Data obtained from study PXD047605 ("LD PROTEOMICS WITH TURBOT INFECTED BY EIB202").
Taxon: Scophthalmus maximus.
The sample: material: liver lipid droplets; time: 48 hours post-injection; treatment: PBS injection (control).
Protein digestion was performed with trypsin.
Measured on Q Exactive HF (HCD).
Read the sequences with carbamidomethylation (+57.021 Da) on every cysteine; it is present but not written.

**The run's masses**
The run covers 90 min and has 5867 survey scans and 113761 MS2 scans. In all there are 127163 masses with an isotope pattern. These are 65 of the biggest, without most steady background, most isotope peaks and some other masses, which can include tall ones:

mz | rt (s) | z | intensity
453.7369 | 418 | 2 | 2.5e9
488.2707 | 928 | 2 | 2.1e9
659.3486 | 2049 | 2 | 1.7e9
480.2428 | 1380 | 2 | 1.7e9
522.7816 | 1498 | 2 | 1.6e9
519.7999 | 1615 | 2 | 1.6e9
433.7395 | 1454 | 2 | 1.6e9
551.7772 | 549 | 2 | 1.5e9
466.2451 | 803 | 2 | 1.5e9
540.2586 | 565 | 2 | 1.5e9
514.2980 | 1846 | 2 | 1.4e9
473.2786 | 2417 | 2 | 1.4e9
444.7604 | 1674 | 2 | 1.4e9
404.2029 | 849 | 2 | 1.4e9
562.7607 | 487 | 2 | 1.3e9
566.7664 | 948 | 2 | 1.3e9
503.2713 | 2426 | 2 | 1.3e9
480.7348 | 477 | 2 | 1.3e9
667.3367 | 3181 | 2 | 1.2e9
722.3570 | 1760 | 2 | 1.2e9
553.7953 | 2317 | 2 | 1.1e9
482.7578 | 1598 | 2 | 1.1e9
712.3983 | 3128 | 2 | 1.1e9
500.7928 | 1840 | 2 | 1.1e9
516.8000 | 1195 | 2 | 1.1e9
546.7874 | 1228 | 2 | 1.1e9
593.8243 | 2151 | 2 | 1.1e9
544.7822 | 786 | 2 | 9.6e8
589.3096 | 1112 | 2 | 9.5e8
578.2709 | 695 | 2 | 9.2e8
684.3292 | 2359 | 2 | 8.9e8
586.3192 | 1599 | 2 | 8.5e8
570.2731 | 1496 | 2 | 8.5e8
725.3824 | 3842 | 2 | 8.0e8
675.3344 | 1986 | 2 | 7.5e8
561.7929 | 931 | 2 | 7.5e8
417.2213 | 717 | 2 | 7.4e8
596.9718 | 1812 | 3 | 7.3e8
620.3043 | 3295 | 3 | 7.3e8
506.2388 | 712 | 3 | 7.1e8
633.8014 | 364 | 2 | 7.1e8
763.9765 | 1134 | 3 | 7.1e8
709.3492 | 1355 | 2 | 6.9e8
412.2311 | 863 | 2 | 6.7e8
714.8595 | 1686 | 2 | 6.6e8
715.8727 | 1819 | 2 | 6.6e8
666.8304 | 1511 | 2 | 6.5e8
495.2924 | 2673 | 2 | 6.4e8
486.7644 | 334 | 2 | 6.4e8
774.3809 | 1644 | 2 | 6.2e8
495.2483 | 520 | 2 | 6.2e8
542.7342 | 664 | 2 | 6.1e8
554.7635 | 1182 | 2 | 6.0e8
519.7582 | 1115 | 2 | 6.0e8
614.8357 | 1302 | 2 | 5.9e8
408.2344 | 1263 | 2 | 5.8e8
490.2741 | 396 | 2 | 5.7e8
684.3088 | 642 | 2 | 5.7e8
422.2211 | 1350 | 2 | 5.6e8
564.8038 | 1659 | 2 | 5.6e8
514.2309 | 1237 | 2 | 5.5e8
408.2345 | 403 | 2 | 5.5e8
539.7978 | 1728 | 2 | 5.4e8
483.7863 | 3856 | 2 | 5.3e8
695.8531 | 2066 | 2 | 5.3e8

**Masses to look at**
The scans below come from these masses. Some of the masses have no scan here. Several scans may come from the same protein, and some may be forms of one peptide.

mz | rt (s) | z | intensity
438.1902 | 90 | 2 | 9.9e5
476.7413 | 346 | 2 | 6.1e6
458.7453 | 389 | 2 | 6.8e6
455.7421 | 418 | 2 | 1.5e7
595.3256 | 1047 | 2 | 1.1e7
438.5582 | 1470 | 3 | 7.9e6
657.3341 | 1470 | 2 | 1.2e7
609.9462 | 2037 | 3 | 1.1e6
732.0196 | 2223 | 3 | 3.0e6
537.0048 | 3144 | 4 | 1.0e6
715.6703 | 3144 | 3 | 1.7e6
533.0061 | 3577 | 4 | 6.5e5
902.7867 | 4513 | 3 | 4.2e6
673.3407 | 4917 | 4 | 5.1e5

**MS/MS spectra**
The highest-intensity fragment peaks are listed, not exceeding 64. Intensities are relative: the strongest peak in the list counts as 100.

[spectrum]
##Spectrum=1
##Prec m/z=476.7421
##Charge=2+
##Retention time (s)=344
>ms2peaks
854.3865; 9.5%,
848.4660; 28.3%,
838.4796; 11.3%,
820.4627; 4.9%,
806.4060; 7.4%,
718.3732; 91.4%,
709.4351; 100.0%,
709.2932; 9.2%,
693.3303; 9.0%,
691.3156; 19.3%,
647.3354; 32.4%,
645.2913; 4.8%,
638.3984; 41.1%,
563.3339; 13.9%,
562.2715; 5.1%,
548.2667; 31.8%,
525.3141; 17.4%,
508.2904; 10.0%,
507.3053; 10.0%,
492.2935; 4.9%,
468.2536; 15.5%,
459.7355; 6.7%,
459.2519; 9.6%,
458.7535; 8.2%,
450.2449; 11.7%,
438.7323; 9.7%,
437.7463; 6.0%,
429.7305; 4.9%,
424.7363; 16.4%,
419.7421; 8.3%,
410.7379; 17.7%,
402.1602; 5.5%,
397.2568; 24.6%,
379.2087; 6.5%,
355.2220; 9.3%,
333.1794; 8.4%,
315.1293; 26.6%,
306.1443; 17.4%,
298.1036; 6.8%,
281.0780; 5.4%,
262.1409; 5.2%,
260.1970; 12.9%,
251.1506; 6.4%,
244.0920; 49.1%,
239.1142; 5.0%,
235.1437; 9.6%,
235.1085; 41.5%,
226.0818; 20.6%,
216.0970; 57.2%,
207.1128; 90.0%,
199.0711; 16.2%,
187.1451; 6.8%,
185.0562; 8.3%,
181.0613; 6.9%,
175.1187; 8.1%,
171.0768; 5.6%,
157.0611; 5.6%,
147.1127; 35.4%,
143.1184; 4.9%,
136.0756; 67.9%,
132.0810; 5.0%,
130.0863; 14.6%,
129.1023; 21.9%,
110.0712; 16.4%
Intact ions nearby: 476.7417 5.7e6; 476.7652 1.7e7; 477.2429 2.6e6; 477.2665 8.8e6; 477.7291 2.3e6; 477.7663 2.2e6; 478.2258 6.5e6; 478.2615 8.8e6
Match: AYAVSQADK
P(correct): 0.99
Protein: Bile salt export pump (LOC118310594, A0A2U9AV86)
Peak identities: 129.1023 y1-H2O; 130.0863 y1-NH3; 136.0756 imm(Y); 147.1127 y1; 207.1128 a2; 235.1085 b2; 262.1409 y2; 306.1443 b3; 333.1794 y3; 402.1602 int SQAD; 548.2667 y5; 647.3354 y6; 718.3732 y7
Probably co-isolated: NEALQHIK (2+, m/z 476.76): 244.0920 b2; 260.1970 y2; 315.1293 b3; 397.2568 y3; 525.3141 y4; 638.3984 y5; 693.3303 b6; 709.4351 y6; 838.4796 y7

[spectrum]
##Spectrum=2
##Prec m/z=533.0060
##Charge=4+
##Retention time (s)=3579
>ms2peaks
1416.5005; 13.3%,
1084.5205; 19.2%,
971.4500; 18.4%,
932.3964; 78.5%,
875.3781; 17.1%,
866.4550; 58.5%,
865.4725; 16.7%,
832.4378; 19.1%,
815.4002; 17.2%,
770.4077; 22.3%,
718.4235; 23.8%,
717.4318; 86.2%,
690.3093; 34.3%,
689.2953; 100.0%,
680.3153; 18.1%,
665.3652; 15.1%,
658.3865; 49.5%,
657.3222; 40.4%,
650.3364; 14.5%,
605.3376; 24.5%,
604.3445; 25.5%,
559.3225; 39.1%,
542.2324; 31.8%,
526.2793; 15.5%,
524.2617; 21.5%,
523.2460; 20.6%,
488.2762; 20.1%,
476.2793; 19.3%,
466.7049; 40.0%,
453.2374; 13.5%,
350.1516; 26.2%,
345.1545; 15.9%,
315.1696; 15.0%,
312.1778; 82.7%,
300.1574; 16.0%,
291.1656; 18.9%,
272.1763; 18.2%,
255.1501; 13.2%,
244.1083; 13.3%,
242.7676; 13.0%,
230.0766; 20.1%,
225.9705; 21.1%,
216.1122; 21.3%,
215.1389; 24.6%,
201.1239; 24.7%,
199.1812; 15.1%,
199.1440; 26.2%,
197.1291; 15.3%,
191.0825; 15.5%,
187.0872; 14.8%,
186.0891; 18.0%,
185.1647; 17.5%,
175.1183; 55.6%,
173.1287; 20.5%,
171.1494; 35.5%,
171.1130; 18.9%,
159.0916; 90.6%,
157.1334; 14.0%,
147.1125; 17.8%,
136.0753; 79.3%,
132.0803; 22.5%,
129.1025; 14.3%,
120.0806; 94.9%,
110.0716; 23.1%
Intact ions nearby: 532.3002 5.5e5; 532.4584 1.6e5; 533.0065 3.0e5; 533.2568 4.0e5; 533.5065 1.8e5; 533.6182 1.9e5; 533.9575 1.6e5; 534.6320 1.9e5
Match: LGFHAMLGQEIGWFDDHR
P(correct): 0.99
Protein: Bile salt export pump (LOC118310594, A0A2U9AV86)
Peak identities: 110.0716 imm(H); 120.0806 imm(F); 159.0916 imm(W); 171.1130 b2; 175.1183 y1; 186.0891 int GQ; 216.1122 int GW-CO; 244.1083 int GW; 300.1574 int EIG; 312.1778 y2; 345.1545 y5++; 466.7049 y7++; 523.2460 y8++; 526.2793 b5; 542.2324 y4; 657.3222 b6; 680.3153 y11++; 689.2953 y5; 770.4077 b7; 875.3781 y6; 932.3964 y7; 971.4500 y16-NH3++; 1084.5205 b10

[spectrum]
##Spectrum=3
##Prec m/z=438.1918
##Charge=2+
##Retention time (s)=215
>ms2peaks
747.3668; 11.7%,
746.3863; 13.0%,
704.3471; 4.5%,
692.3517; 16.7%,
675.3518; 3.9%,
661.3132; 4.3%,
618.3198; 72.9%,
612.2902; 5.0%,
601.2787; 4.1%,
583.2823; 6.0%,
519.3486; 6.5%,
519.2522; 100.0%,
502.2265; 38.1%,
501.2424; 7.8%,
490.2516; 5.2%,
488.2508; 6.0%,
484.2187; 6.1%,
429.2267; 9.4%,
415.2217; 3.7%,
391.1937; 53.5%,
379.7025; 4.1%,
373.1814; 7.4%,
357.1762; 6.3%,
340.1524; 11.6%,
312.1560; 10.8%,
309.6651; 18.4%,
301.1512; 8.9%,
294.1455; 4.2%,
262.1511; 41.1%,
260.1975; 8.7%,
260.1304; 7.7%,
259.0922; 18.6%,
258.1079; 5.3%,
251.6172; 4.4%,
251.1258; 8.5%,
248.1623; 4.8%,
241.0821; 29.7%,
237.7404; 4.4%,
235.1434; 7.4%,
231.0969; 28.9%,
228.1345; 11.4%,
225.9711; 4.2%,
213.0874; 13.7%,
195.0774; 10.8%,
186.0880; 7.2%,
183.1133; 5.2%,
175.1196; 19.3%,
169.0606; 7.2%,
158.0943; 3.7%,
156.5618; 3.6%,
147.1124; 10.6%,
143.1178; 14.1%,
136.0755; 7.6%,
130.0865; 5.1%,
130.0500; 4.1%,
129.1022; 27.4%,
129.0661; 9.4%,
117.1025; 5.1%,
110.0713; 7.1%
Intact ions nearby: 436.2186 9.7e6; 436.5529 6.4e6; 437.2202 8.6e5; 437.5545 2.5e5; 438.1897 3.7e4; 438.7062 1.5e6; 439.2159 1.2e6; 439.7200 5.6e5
Match: EEEPESR
P(correct): 0.80
Protein: Bile salt export pump (LOC118310594, A0A2U9AV86), if the peptide is right
Peak identities: 158.0943 y1-NH3; 175.1196 y1; 231.0969 a2; 241.0821 b2-H2O; 259.0922 b2; 262.1511 y2; 373.1814 y3-H2O; 391.1937 y3; 488.2508 y4

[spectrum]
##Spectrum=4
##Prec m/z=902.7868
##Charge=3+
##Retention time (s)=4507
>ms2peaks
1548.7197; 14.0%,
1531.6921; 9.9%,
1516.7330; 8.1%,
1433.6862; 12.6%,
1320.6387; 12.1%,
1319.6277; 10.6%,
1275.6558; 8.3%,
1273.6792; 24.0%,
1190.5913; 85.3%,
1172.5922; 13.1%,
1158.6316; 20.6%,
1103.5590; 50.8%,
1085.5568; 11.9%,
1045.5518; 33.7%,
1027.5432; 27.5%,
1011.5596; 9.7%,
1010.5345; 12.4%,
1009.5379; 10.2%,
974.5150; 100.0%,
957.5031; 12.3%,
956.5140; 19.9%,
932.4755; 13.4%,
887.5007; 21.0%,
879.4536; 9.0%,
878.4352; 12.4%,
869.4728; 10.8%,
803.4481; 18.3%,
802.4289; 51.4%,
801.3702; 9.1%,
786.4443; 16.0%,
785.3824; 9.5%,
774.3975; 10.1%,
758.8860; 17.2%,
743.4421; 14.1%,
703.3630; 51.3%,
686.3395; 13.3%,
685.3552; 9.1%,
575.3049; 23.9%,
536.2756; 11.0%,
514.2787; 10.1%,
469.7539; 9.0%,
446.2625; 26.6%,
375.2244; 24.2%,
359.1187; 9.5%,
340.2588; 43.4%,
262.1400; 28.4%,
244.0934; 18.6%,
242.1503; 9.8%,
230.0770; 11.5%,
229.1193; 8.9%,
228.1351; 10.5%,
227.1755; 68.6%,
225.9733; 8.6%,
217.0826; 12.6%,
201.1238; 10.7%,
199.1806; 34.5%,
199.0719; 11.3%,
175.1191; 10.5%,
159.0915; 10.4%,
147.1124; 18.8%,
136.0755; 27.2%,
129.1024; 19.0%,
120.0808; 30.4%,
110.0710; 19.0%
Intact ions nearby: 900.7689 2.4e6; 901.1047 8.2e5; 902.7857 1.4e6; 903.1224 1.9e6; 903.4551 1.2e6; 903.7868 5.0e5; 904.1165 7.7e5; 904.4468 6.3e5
Match: ILLLDM(ox)ATSALDNESEATVQEALDK
P(correct): 0.99
Protein: Bile salt export pump (LOC118310594, A0A2U9AV86)
Peak identities: 129.1024 y1-H2O; 147.1124 y1; 199.0719 int ES-H2O; 199.1806 a2; 201.1238 int TV; 217.0826 int ES; 227.1755 b2; 228.1351 int VQ; 229.1193 int LD; 230.0770 int DN; 244.0934 int NE; 262.1400 y2; 340.2588 b3; 359.1187 int DNE; 375.2244 y3; 446.2625 y4; 575.3049 y5; 685.3552 y6-H2O; 686.3395 y6-NH3; 703.3630 y6; 786.4443 b7; 802.4289 y7; 869.4728 b8-H2O; 887.5007 b8; 956.5140 b9-H2O; 957.5031 y9-NH3; 974.5150 b9; 1027.5432 b10-H2O; 1045.5518 b10; 1085.5568 y10-H2O; 1103.5590 y10; 1158.6316 b11; 1172.5922 y11-H2O; 1190.5913 y11; 1273.6792 b12; 1319.6277 y12; 1320.6387 y12 13C; 1433.6862 y13; 1516.7330 b14; 1531.6921 y14-NH3; 1548.7197 y14

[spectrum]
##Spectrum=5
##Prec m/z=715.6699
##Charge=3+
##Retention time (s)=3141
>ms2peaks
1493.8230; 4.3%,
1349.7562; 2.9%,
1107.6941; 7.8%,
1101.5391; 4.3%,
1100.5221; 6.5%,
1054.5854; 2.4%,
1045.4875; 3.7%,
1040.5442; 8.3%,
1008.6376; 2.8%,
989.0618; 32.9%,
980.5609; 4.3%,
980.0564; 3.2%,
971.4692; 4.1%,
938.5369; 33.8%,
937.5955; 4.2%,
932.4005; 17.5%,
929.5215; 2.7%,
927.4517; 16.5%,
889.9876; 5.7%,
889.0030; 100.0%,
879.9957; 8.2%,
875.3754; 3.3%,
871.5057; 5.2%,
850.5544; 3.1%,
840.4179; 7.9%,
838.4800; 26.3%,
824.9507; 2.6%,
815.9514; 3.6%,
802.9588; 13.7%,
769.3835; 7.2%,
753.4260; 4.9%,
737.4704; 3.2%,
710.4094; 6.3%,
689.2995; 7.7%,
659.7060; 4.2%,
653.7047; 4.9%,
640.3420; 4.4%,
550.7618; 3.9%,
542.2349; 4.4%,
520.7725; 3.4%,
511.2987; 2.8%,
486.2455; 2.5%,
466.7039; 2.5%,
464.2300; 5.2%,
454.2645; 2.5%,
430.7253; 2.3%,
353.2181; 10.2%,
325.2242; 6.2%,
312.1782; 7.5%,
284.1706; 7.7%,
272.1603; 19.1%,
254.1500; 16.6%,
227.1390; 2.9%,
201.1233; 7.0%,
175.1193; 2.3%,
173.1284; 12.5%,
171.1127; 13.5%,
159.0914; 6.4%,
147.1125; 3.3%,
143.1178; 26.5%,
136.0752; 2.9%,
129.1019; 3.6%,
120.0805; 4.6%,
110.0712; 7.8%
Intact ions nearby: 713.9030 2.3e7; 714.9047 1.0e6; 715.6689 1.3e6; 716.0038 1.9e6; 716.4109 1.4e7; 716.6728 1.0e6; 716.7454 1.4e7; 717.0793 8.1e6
Relative to scan 2, this peptide measures about 15.99 Da heavier. Shared peaks include that scan's b2, y1, y2, y4, y5, y6, y7 and y7++. Moved by the same mass: that scan's b10 to 1100.5221.
Match: LGFHAM(ox)LGQEIGWFDDHR
P(correct): 0.99
Protein: Bile salt export pump (LOC118310594, A0A2U9AV86)
Peak identities: 110.0712 imm(H); 120.0805 imm(F); 143.1178 a2; 159.0914 imm(W); 171.1127 b2; 175.1193 y1; 312.1782 y2; 466.7039 y7++; 486.2455 b9++; 542.2349 y4; 550.7618 b10++; 689.2995 y5; 875.3754 y6; 932.4005 y7; 971.4692 b9; 1045.4875 y8; 1100.5221 b10
Probably co-isolated: GLTVTAVRPLVLSAEENLHK (3+, m/z 716.41): 147.1125 y1; 272.1603 b3; 284.1706 y2; 511.2987 y4; 640.3420 y5; 769.3835 y6; 840.4179 y7; 927.4517 y8; 1107.6941 b11

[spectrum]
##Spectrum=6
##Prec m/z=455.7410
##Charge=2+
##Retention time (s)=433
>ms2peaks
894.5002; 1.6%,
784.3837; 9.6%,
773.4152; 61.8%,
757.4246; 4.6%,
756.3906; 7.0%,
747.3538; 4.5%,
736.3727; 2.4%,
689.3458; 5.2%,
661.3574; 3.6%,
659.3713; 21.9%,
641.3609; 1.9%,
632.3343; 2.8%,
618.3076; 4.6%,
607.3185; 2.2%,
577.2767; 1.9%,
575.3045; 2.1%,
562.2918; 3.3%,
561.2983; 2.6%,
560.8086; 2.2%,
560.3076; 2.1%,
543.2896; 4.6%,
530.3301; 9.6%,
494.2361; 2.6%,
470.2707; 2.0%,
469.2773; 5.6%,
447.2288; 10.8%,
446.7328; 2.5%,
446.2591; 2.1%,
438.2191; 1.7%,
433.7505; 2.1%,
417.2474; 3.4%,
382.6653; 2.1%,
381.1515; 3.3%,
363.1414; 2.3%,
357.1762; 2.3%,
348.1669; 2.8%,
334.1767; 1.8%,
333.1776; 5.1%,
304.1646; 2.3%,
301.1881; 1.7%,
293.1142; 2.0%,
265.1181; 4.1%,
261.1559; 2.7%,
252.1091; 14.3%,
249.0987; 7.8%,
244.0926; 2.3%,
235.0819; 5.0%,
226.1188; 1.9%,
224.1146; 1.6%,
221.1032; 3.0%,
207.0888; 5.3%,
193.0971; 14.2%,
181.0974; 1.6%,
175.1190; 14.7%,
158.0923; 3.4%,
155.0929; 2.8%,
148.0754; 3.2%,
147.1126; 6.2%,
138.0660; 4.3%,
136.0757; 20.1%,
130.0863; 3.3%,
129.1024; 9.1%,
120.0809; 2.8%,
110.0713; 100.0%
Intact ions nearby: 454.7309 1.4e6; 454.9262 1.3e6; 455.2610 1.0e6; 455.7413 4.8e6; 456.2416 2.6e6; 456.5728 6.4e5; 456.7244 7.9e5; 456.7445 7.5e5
Match: HNELLER
P(correct): 0.99
Protein: Bile salt export pump (LOC118310594, A0A2U9AV86)
Peak identities: 110.0713 imm(H); 158.0923 y1-NH3; 175.1190 y1; 224.1146 a2; 235.0819 b2-NH3; 244.0926 int NE; 252.1091 b2; 304.1646 y2; 357.1762 int NEL; 363.1414 b3-H2O; 381.1515 b3; 417.2474 y3; 446.7328 prec-H2O++; 447.2288 prec-NH3++; 494.2361 b4; 530.3301 y4; 607.3185 b5; 641.3609 y5-H2O; 659.3713 y5; 756.3906 y6-NH3; 773.4152 y6

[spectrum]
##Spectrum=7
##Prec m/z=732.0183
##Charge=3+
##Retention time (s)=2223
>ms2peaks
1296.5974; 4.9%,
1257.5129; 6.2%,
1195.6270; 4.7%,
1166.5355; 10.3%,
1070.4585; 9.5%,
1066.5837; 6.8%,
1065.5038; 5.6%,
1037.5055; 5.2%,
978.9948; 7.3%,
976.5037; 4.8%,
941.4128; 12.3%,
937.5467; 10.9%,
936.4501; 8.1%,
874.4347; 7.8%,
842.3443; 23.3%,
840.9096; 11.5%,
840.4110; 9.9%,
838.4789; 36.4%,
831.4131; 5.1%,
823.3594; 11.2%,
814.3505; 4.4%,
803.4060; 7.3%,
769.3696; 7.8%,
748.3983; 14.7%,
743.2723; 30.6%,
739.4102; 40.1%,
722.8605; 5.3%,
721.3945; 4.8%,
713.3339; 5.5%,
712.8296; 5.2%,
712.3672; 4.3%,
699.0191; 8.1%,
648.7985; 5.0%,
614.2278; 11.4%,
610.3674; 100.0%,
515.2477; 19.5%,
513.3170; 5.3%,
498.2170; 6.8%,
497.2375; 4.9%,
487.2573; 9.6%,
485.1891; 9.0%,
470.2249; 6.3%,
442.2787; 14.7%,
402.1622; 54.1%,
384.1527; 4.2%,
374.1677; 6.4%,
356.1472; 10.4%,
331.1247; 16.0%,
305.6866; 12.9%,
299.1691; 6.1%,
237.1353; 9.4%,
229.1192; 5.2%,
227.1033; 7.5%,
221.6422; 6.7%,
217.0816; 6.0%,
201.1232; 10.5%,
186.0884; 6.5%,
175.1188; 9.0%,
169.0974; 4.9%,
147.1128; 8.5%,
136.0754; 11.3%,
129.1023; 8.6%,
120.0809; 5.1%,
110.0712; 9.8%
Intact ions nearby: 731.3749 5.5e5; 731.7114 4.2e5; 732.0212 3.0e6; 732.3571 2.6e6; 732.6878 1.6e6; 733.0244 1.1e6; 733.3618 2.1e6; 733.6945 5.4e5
Match: SENAIPEEEEEVVEPAPVAR
P(correct): 0.90
Protein: Bile salt export pump (LOC118310594, A0A2U9AV86)
Peak identities: 169.0974 int PA; 175.1188 y1; 186.0884 int NA; 201.1232 int EV-CO; 217.0816 b2; 221.6422 y4++; 227.1033 int PE; 229.1192 int EV; 299.1691 int NAI; 305.6866 y6++; 331.1247 b3; 356.1472 int PEE; 374.1677 a4; 384.1527 b4-H2O; 402.1622 b4; 442.2787 y4; 485.1891 int PEEE; 497.2375 b5-H2O; 498.2170 b5-NH3; 513.3170 y5; 515.2477 b5; 610.3674 y6; 614.2278 int PEEEE; 721.3945 y7-H2O; 739.4102 y7; 743.2723 int PEEEEE; 838.4789 y8; 840.4110 y15++; 840.9096 y15++ 13C; 937.5467 y9; 1066.5837 y10; 1195.6270 y11; 1257.5129 b11

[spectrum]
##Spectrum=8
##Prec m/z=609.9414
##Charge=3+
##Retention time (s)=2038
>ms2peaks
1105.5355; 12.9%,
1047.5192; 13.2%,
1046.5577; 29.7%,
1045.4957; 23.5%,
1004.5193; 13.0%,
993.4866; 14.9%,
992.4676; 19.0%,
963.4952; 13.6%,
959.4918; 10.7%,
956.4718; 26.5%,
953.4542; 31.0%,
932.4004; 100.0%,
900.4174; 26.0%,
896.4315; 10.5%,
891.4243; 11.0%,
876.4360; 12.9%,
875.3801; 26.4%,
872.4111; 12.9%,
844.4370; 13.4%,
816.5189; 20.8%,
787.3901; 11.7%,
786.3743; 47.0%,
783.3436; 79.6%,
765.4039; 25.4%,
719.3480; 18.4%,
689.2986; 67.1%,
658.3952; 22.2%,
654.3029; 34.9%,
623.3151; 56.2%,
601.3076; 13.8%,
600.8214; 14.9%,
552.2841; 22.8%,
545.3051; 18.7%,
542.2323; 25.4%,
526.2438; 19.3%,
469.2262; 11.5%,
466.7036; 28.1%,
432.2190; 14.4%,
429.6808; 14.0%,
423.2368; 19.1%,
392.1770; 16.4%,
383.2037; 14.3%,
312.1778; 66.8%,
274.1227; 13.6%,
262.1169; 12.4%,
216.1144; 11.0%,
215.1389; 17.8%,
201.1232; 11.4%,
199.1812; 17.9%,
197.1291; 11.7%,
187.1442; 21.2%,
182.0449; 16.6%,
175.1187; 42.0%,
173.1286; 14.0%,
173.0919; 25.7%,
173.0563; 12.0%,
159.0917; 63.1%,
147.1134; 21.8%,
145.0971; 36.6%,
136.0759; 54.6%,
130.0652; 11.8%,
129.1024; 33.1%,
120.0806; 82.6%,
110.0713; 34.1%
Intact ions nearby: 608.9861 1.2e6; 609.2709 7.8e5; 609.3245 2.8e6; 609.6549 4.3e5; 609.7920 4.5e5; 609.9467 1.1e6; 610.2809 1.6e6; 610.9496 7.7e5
Relative to scan 5, this peptide measures about 317.19 Da lighter. Recurring here: that scan's y1, y2, y4, y5, y6, y7 and y7++. Moved by the same mass, divided by the ion's charge: that scan's b10 to 783.3436 (b7 here), b10++ to 392.1770 (b7++ here).
Match: HAM(ox)LGQEIGWFDDHR
P(correct): 0.90
Protein: Bile salt export pump (LOC118310594, A0A2U9AV86)
Peak identities: 110.0713 imm(H); 120.0806 imm(F); 159.0917 imm(W); 175.1187 y1; 312.1778 y2; 392.1770 b7++; 429.6808 y6-NH3++; 466.7036 y7++; 469.2262 b4; 526.2438 b5; 542.2323 y4; 654.3029 b6; 689.2986 y5; 719.3480 b7-CH4SO; 783.3436 b7; 875.3801 y6; 896.4315 b8; 932.4004 y7; 953.4542 b9

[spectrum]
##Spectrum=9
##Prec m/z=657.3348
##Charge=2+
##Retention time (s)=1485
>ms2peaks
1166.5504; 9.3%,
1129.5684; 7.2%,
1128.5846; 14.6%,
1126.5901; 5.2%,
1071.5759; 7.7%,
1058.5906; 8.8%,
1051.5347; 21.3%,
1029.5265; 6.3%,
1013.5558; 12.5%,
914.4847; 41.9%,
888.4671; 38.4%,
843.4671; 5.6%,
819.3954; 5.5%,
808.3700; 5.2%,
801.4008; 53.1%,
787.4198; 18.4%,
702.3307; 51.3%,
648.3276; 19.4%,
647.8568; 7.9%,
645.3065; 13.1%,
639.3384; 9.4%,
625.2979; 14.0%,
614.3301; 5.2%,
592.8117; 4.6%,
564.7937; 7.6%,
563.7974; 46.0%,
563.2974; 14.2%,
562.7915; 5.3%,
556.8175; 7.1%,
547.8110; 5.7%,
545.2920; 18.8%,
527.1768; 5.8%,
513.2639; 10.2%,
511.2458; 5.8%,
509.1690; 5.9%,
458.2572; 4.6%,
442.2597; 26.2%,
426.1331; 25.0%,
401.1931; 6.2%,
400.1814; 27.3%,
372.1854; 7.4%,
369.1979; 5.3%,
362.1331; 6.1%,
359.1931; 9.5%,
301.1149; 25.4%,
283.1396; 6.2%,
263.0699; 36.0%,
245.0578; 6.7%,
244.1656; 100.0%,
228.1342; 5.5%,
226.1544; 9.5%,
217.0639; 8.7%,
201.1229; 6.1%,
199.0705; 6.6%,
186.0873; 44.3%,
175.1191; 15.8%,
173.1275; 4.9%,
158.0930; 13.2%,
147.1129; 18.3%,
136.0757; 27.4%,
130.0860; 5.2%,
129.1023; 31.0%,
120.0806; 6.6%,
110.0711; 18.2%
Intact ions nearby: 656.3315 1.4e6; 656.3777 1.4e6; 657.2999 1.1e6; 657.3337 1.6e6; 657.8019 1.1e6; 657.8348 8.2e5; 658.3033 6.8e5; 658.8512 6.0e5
Match: NADVIVGFEHGR
P(correct): 0.99
Protein: Bile salt export pump (LOC118310594, A0A2U9AV86)
Peak identities: 110.0711 imm(H); 120.0806 imm(F); 158.0930 a2; 175.1191 y1; 186.0873 b2; 301.1149 b3; 369.1979 y3; 372.1854 a4; 400.1814 b4; 513.2639 b5; 564.7937 y10++; 645.3065 y5; 648.3276 prec-H2O++; 702.3307 y6; 801.4008 y7; 914.4847 y8; 1013.5558 y9; 1128.5846 y10
Probably co-isolated: M(ox)DYTEISVDPK (2+, m/z 657.30): 147.1129 y1; 244.1656 y2; 263.0699 b2; 359.1931 y3; 426.1331 b3; 527.1768 b4; 545.2920 y5; 787.4198 y7; 888.4671 y8; 1051.5347 y9; 1166.5504 y10

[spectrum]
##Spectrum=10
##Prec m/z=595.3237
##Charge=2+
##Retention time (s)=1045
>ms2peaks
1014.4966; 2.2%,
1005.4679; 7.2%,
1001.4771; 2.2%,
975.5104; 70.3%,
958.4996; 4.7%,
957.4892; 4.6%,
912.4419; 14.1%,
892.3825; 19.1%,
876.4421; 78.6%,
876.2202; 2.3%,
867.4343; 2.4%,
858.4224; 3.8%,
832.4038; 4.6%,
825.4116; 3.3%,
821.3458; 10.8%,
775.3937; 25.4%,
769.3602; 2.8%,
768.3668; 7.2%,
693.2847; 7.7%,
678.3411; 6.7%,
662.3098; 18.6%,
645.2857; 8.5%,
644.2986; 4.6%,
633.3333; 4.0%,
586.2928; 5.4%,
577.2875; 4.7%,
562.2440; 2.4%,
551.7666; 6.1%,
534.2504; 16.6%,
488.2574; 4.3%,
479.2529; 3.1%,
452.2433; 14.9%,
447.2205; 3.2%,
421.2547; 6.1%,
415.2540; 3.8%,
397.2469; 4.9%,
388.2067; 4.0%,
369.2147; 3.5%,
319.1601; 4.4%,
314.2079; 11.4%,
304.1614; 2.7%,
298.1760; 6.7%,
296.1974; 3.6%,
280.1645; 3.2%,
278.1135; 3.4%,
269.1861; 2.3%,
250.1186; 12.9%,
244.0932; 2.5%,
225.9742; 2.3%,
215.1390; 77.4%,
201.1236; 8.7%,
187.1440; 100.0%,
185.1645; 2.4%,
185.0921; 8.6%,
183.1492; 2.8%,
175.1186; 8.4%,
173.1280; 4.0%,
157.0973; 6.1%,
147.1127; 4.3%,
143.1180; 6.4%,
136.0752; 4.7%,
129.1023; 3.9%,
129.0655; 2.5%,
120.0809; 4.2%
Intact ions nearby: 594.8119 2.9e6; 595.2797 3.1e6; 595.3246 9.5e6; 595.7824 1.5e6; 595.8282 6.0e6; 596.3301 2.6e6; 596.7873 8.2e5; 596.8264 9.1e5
Match: TLVTLQSQGDK
P(correct): 0.99
Protein: Bile salt export pump (LOC118310594, A0A2U9AV86)
Peak identities: 129.1023 y1-H2O; 147.1127 y1; 173.1280 int VT-CO; 187.1440 a2; 201.1236 int VT; 215.1390 b2; 296.1974 b3-H2O; 314.2079 b3; 319.1601 y3; 397.2469 b4-H2O; 415.2540 b4; 447.2205 y4; 479.2529 y9-H2O++; 488.2574 y9++; 534.2504 y5; 644.2986 y6-H2O; 645.2857 y6-NH3; 662.3098 y6; 775.3937 y7; 858.4224 y8-H2O; 876.4421 y8; 957.4892 y9-H2O; 958.4996 y9-H2O 13C; 975.5104 y9

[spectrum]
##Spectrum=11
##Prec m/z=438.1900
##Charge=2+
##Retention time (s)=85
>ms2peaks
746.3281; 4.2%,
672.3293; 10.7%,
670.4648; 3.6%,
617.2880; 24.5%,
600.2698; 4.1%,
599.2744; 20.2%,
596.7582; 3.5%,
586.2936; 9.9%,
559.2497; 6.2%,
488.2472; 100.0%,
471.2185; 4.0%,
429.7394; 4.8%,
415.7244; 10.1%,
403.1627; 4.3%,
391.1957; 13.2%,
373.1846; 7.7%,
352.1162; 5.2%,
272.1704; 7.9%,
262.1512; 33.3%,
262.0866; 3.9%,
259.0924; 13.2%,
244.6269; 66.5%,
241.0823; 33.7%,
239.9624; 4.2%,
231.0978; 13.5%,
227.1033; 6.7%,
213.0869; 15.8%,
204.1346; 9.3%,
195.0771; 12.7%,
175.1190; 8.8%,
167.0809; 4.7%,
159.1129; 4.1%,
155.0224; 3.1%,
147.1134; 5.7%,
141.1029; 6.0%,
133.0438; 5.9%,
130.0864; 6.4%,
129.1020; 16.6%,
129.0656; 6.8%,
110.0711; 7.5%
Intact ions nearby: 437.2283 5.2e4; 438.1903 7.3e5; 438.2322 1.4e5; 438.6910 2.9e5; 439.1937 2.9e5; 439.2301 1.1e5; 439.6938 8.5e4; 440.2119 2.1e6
Match: EEEPESR
P(correct): 0.98
Protein: Bile salt export pump (LOC118310594, A0A2U9AV86)
Peak identities: 175.1190 y1; 227.1033 int EP; 231.0978 a2; 241.0823 b2-H2O; 244.6269 y4++; 259.0924 b2; 262.1512 y2; 373.1846 y3-H2O; 391.1957 y3; 471.2185 y4-NH3; 488.2472 y4; 599.2744 y5-H2O; 617.2880 y5; 746.3281 y6

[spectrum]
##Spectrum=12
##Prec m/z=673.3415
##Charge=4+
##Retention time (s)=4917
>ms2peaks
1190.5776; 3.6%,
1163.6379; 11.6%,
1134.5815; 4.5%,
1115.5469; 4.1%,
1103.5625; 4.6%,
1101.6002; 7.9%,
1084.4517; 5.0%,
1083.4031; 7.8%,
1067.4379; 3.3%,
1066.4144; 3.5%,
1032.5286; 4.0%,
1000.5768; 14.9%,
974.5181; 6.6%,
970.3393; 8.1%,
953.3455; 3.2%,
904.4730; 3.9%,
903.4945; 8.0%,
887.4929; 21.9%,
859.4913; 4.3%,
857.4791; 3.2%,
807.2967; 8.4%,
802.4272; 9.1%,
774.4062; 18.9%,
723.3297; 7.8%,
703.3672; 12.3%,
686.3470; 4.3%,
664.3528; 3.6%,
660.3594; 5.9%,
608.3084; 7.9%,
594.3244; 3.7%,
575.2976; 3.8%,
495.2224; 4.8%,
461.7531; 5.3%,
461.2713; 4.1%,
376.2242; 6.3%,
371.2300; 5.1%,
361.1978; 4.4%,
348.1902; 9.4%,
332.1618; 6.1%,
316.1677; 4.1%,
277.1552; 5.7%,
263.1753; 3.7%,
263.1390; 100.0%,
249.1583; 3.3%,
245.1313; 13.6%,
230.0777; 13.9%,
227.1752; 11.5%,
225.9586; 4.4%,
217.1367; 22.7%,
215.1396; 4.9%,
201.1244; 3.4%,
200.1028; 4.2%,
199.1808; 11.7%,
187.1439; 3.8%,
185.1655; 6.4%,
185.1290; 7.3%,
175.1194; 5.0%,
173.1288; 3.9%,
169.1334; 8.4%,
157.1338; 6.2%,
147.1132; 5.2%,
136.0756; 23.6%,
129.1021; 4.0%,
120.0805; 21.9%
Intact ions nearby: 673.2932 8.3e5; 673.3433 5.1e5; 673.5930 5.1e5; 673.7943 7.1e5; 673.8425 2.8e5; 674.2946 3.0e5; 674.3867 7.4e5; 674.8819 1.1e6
Against scan 4, the neutral mass is about 16.00 Da lighter. Recurring here: that scan's b2, y1, y5, y6, y7, y10 and y11.
Match: ILLLDMATSALDNESEATVQEALDK
P(correct): 0.90
Protein: Bile salt export pump (LOC118310594, A0A2U9AV86)
Peak identities: 129.1021 y1-H2O; 147.1132 y1; 199.1808 a2; 227.1752 b2; 575.2976 y5; 686.3470 y6-NH3; 703.3672 y6; 802.4272 y7; 903.4945 y8; 974.5181 y9; 1103.5625 y10; 1190.5776 y11

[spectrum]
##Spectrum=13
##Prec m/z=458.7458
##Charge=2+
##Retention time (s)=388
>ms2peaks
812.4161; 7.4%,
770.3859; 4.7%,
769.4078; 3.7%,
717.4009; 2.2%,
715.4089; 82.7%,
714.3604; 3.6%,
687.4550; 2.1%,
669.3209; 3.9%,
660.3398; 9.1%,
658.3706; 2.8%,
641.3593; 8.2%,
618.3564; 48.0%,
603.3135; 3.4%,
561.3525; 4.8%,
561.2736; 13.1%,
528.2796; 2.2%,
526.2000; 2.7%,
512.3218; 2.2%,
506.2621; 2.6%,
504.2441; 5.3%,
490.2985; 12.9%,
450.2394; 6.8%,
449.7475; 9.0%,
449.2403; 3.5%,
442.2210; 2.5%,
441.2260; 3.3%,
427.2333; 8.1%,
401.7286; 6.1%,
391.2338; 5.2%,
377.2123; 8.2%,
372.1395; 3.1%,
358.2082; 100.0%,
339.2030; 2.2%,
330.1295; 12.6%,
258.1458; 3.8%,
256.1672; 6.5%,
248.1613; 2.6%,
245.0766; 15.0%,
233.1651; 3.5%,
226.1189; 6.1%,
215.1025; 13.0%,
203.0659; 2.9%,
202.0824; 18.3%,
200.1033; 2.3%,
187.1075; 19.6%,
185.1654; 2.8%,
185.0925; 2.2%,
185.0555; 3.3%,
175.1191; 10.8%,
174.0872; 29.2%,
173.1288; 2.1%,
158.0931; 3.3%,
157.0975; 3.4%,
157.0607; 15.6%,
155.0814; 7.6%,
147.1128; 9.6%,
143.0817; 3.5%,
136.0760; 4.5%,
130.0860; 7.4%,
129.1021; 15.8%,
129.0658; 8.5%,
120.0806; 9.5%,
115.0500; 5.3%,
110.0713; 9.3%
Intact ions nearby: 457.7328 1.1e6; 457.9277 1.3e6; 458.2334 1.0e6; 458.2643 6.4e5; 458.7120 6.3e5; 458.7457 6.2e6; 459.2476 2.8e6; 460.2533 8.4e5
Match: NSPGALTTR
P(correct): 0.99
Protein: Bile salt export pump (LOC118310594, A0A2U9AV86)
Peak identities: 129.0658 int GA; 155.0814 int PG; 157.0975 int SP-CO; 158.0931 y1-NH3; 174.0872 a2; 175.1191 y1; 185.0555 b2-NH3; 185.0925 int SP; 202.0824 b2; 226.1189 int PGA; 339.2030 int PGAL; 358.2082 y7++; 377.2123 y3; 401.7286 y8++; 490.2985 y4; 618.3564 y6; 715.4089 y7

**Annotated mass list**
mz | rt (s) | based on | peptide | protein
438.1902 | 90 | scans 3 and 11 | EEEPESR | Bile salt export pump (A0A2U9AV86)
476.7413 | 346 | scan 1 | AYAVSQADK | Bile salt export pump (A0A2U9AV86)
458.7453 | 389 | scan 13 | NSPGALTTR | Bile salt export pump (A0A2U9AV86)
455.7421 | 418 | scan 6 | HNELLER | Bile salt export pump (A0A2U9AV86)
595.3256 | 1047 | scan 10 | TLVTLQSQGDK | Bile salt export pump (A0A2U9AV86)
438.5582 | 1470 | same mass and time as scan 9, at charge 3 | NADVIVGFEHGR | Bile salt export pump (A0A2U9AV86)
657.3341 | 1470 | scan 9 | NADVIVGFEHGR | Bile salt export pump (A0A2U9AV86)
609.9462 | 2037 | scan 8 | HAM(ox)LGQEIGWFDDHR | Bile salt export pump (A0A2U9AV86)
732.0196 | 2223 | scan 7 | SENAIPEEEEEVVEPAPVAR | Bile salt export pump (A0A2U9AV86)
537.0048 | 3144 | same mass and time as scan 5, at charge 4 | LGFHAM(ox)LGQEIGWFDDHR | Bile salt export pump (A0A2U9AV86)
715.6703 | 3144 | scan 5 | LGFHAM(ox)LGQEIGWFDDHR | Bile salt export pump (A0A2U9AV86)
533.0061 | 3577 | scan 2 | LGFHAMLGQEIGWFDDHR | Bile salt export pump (A0A2U9AV86)
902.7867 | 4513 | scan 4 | ILLLDM(ox)ATSALDNESEATVQEALDK | Bile salt export pump (A0A2U9AV86)
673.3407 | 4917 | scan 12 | ILLLDMATSALDNESEATVQEALDK | Bile salt export pump (A0A2U9AV86)

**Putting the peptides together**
- Scans 1, 2, 4, 5, 6, 7, 8, 9, 10, 11, 12 and 13: 10 peptides of Bile salt export pump (LOC118310594, A0A2U9AV86). These scans cover residues 606-630, 649-660, 667-673, 679-689, 702-708, 751-779 and 870-896 of its 1357 residues. Scan 3 may belong here too.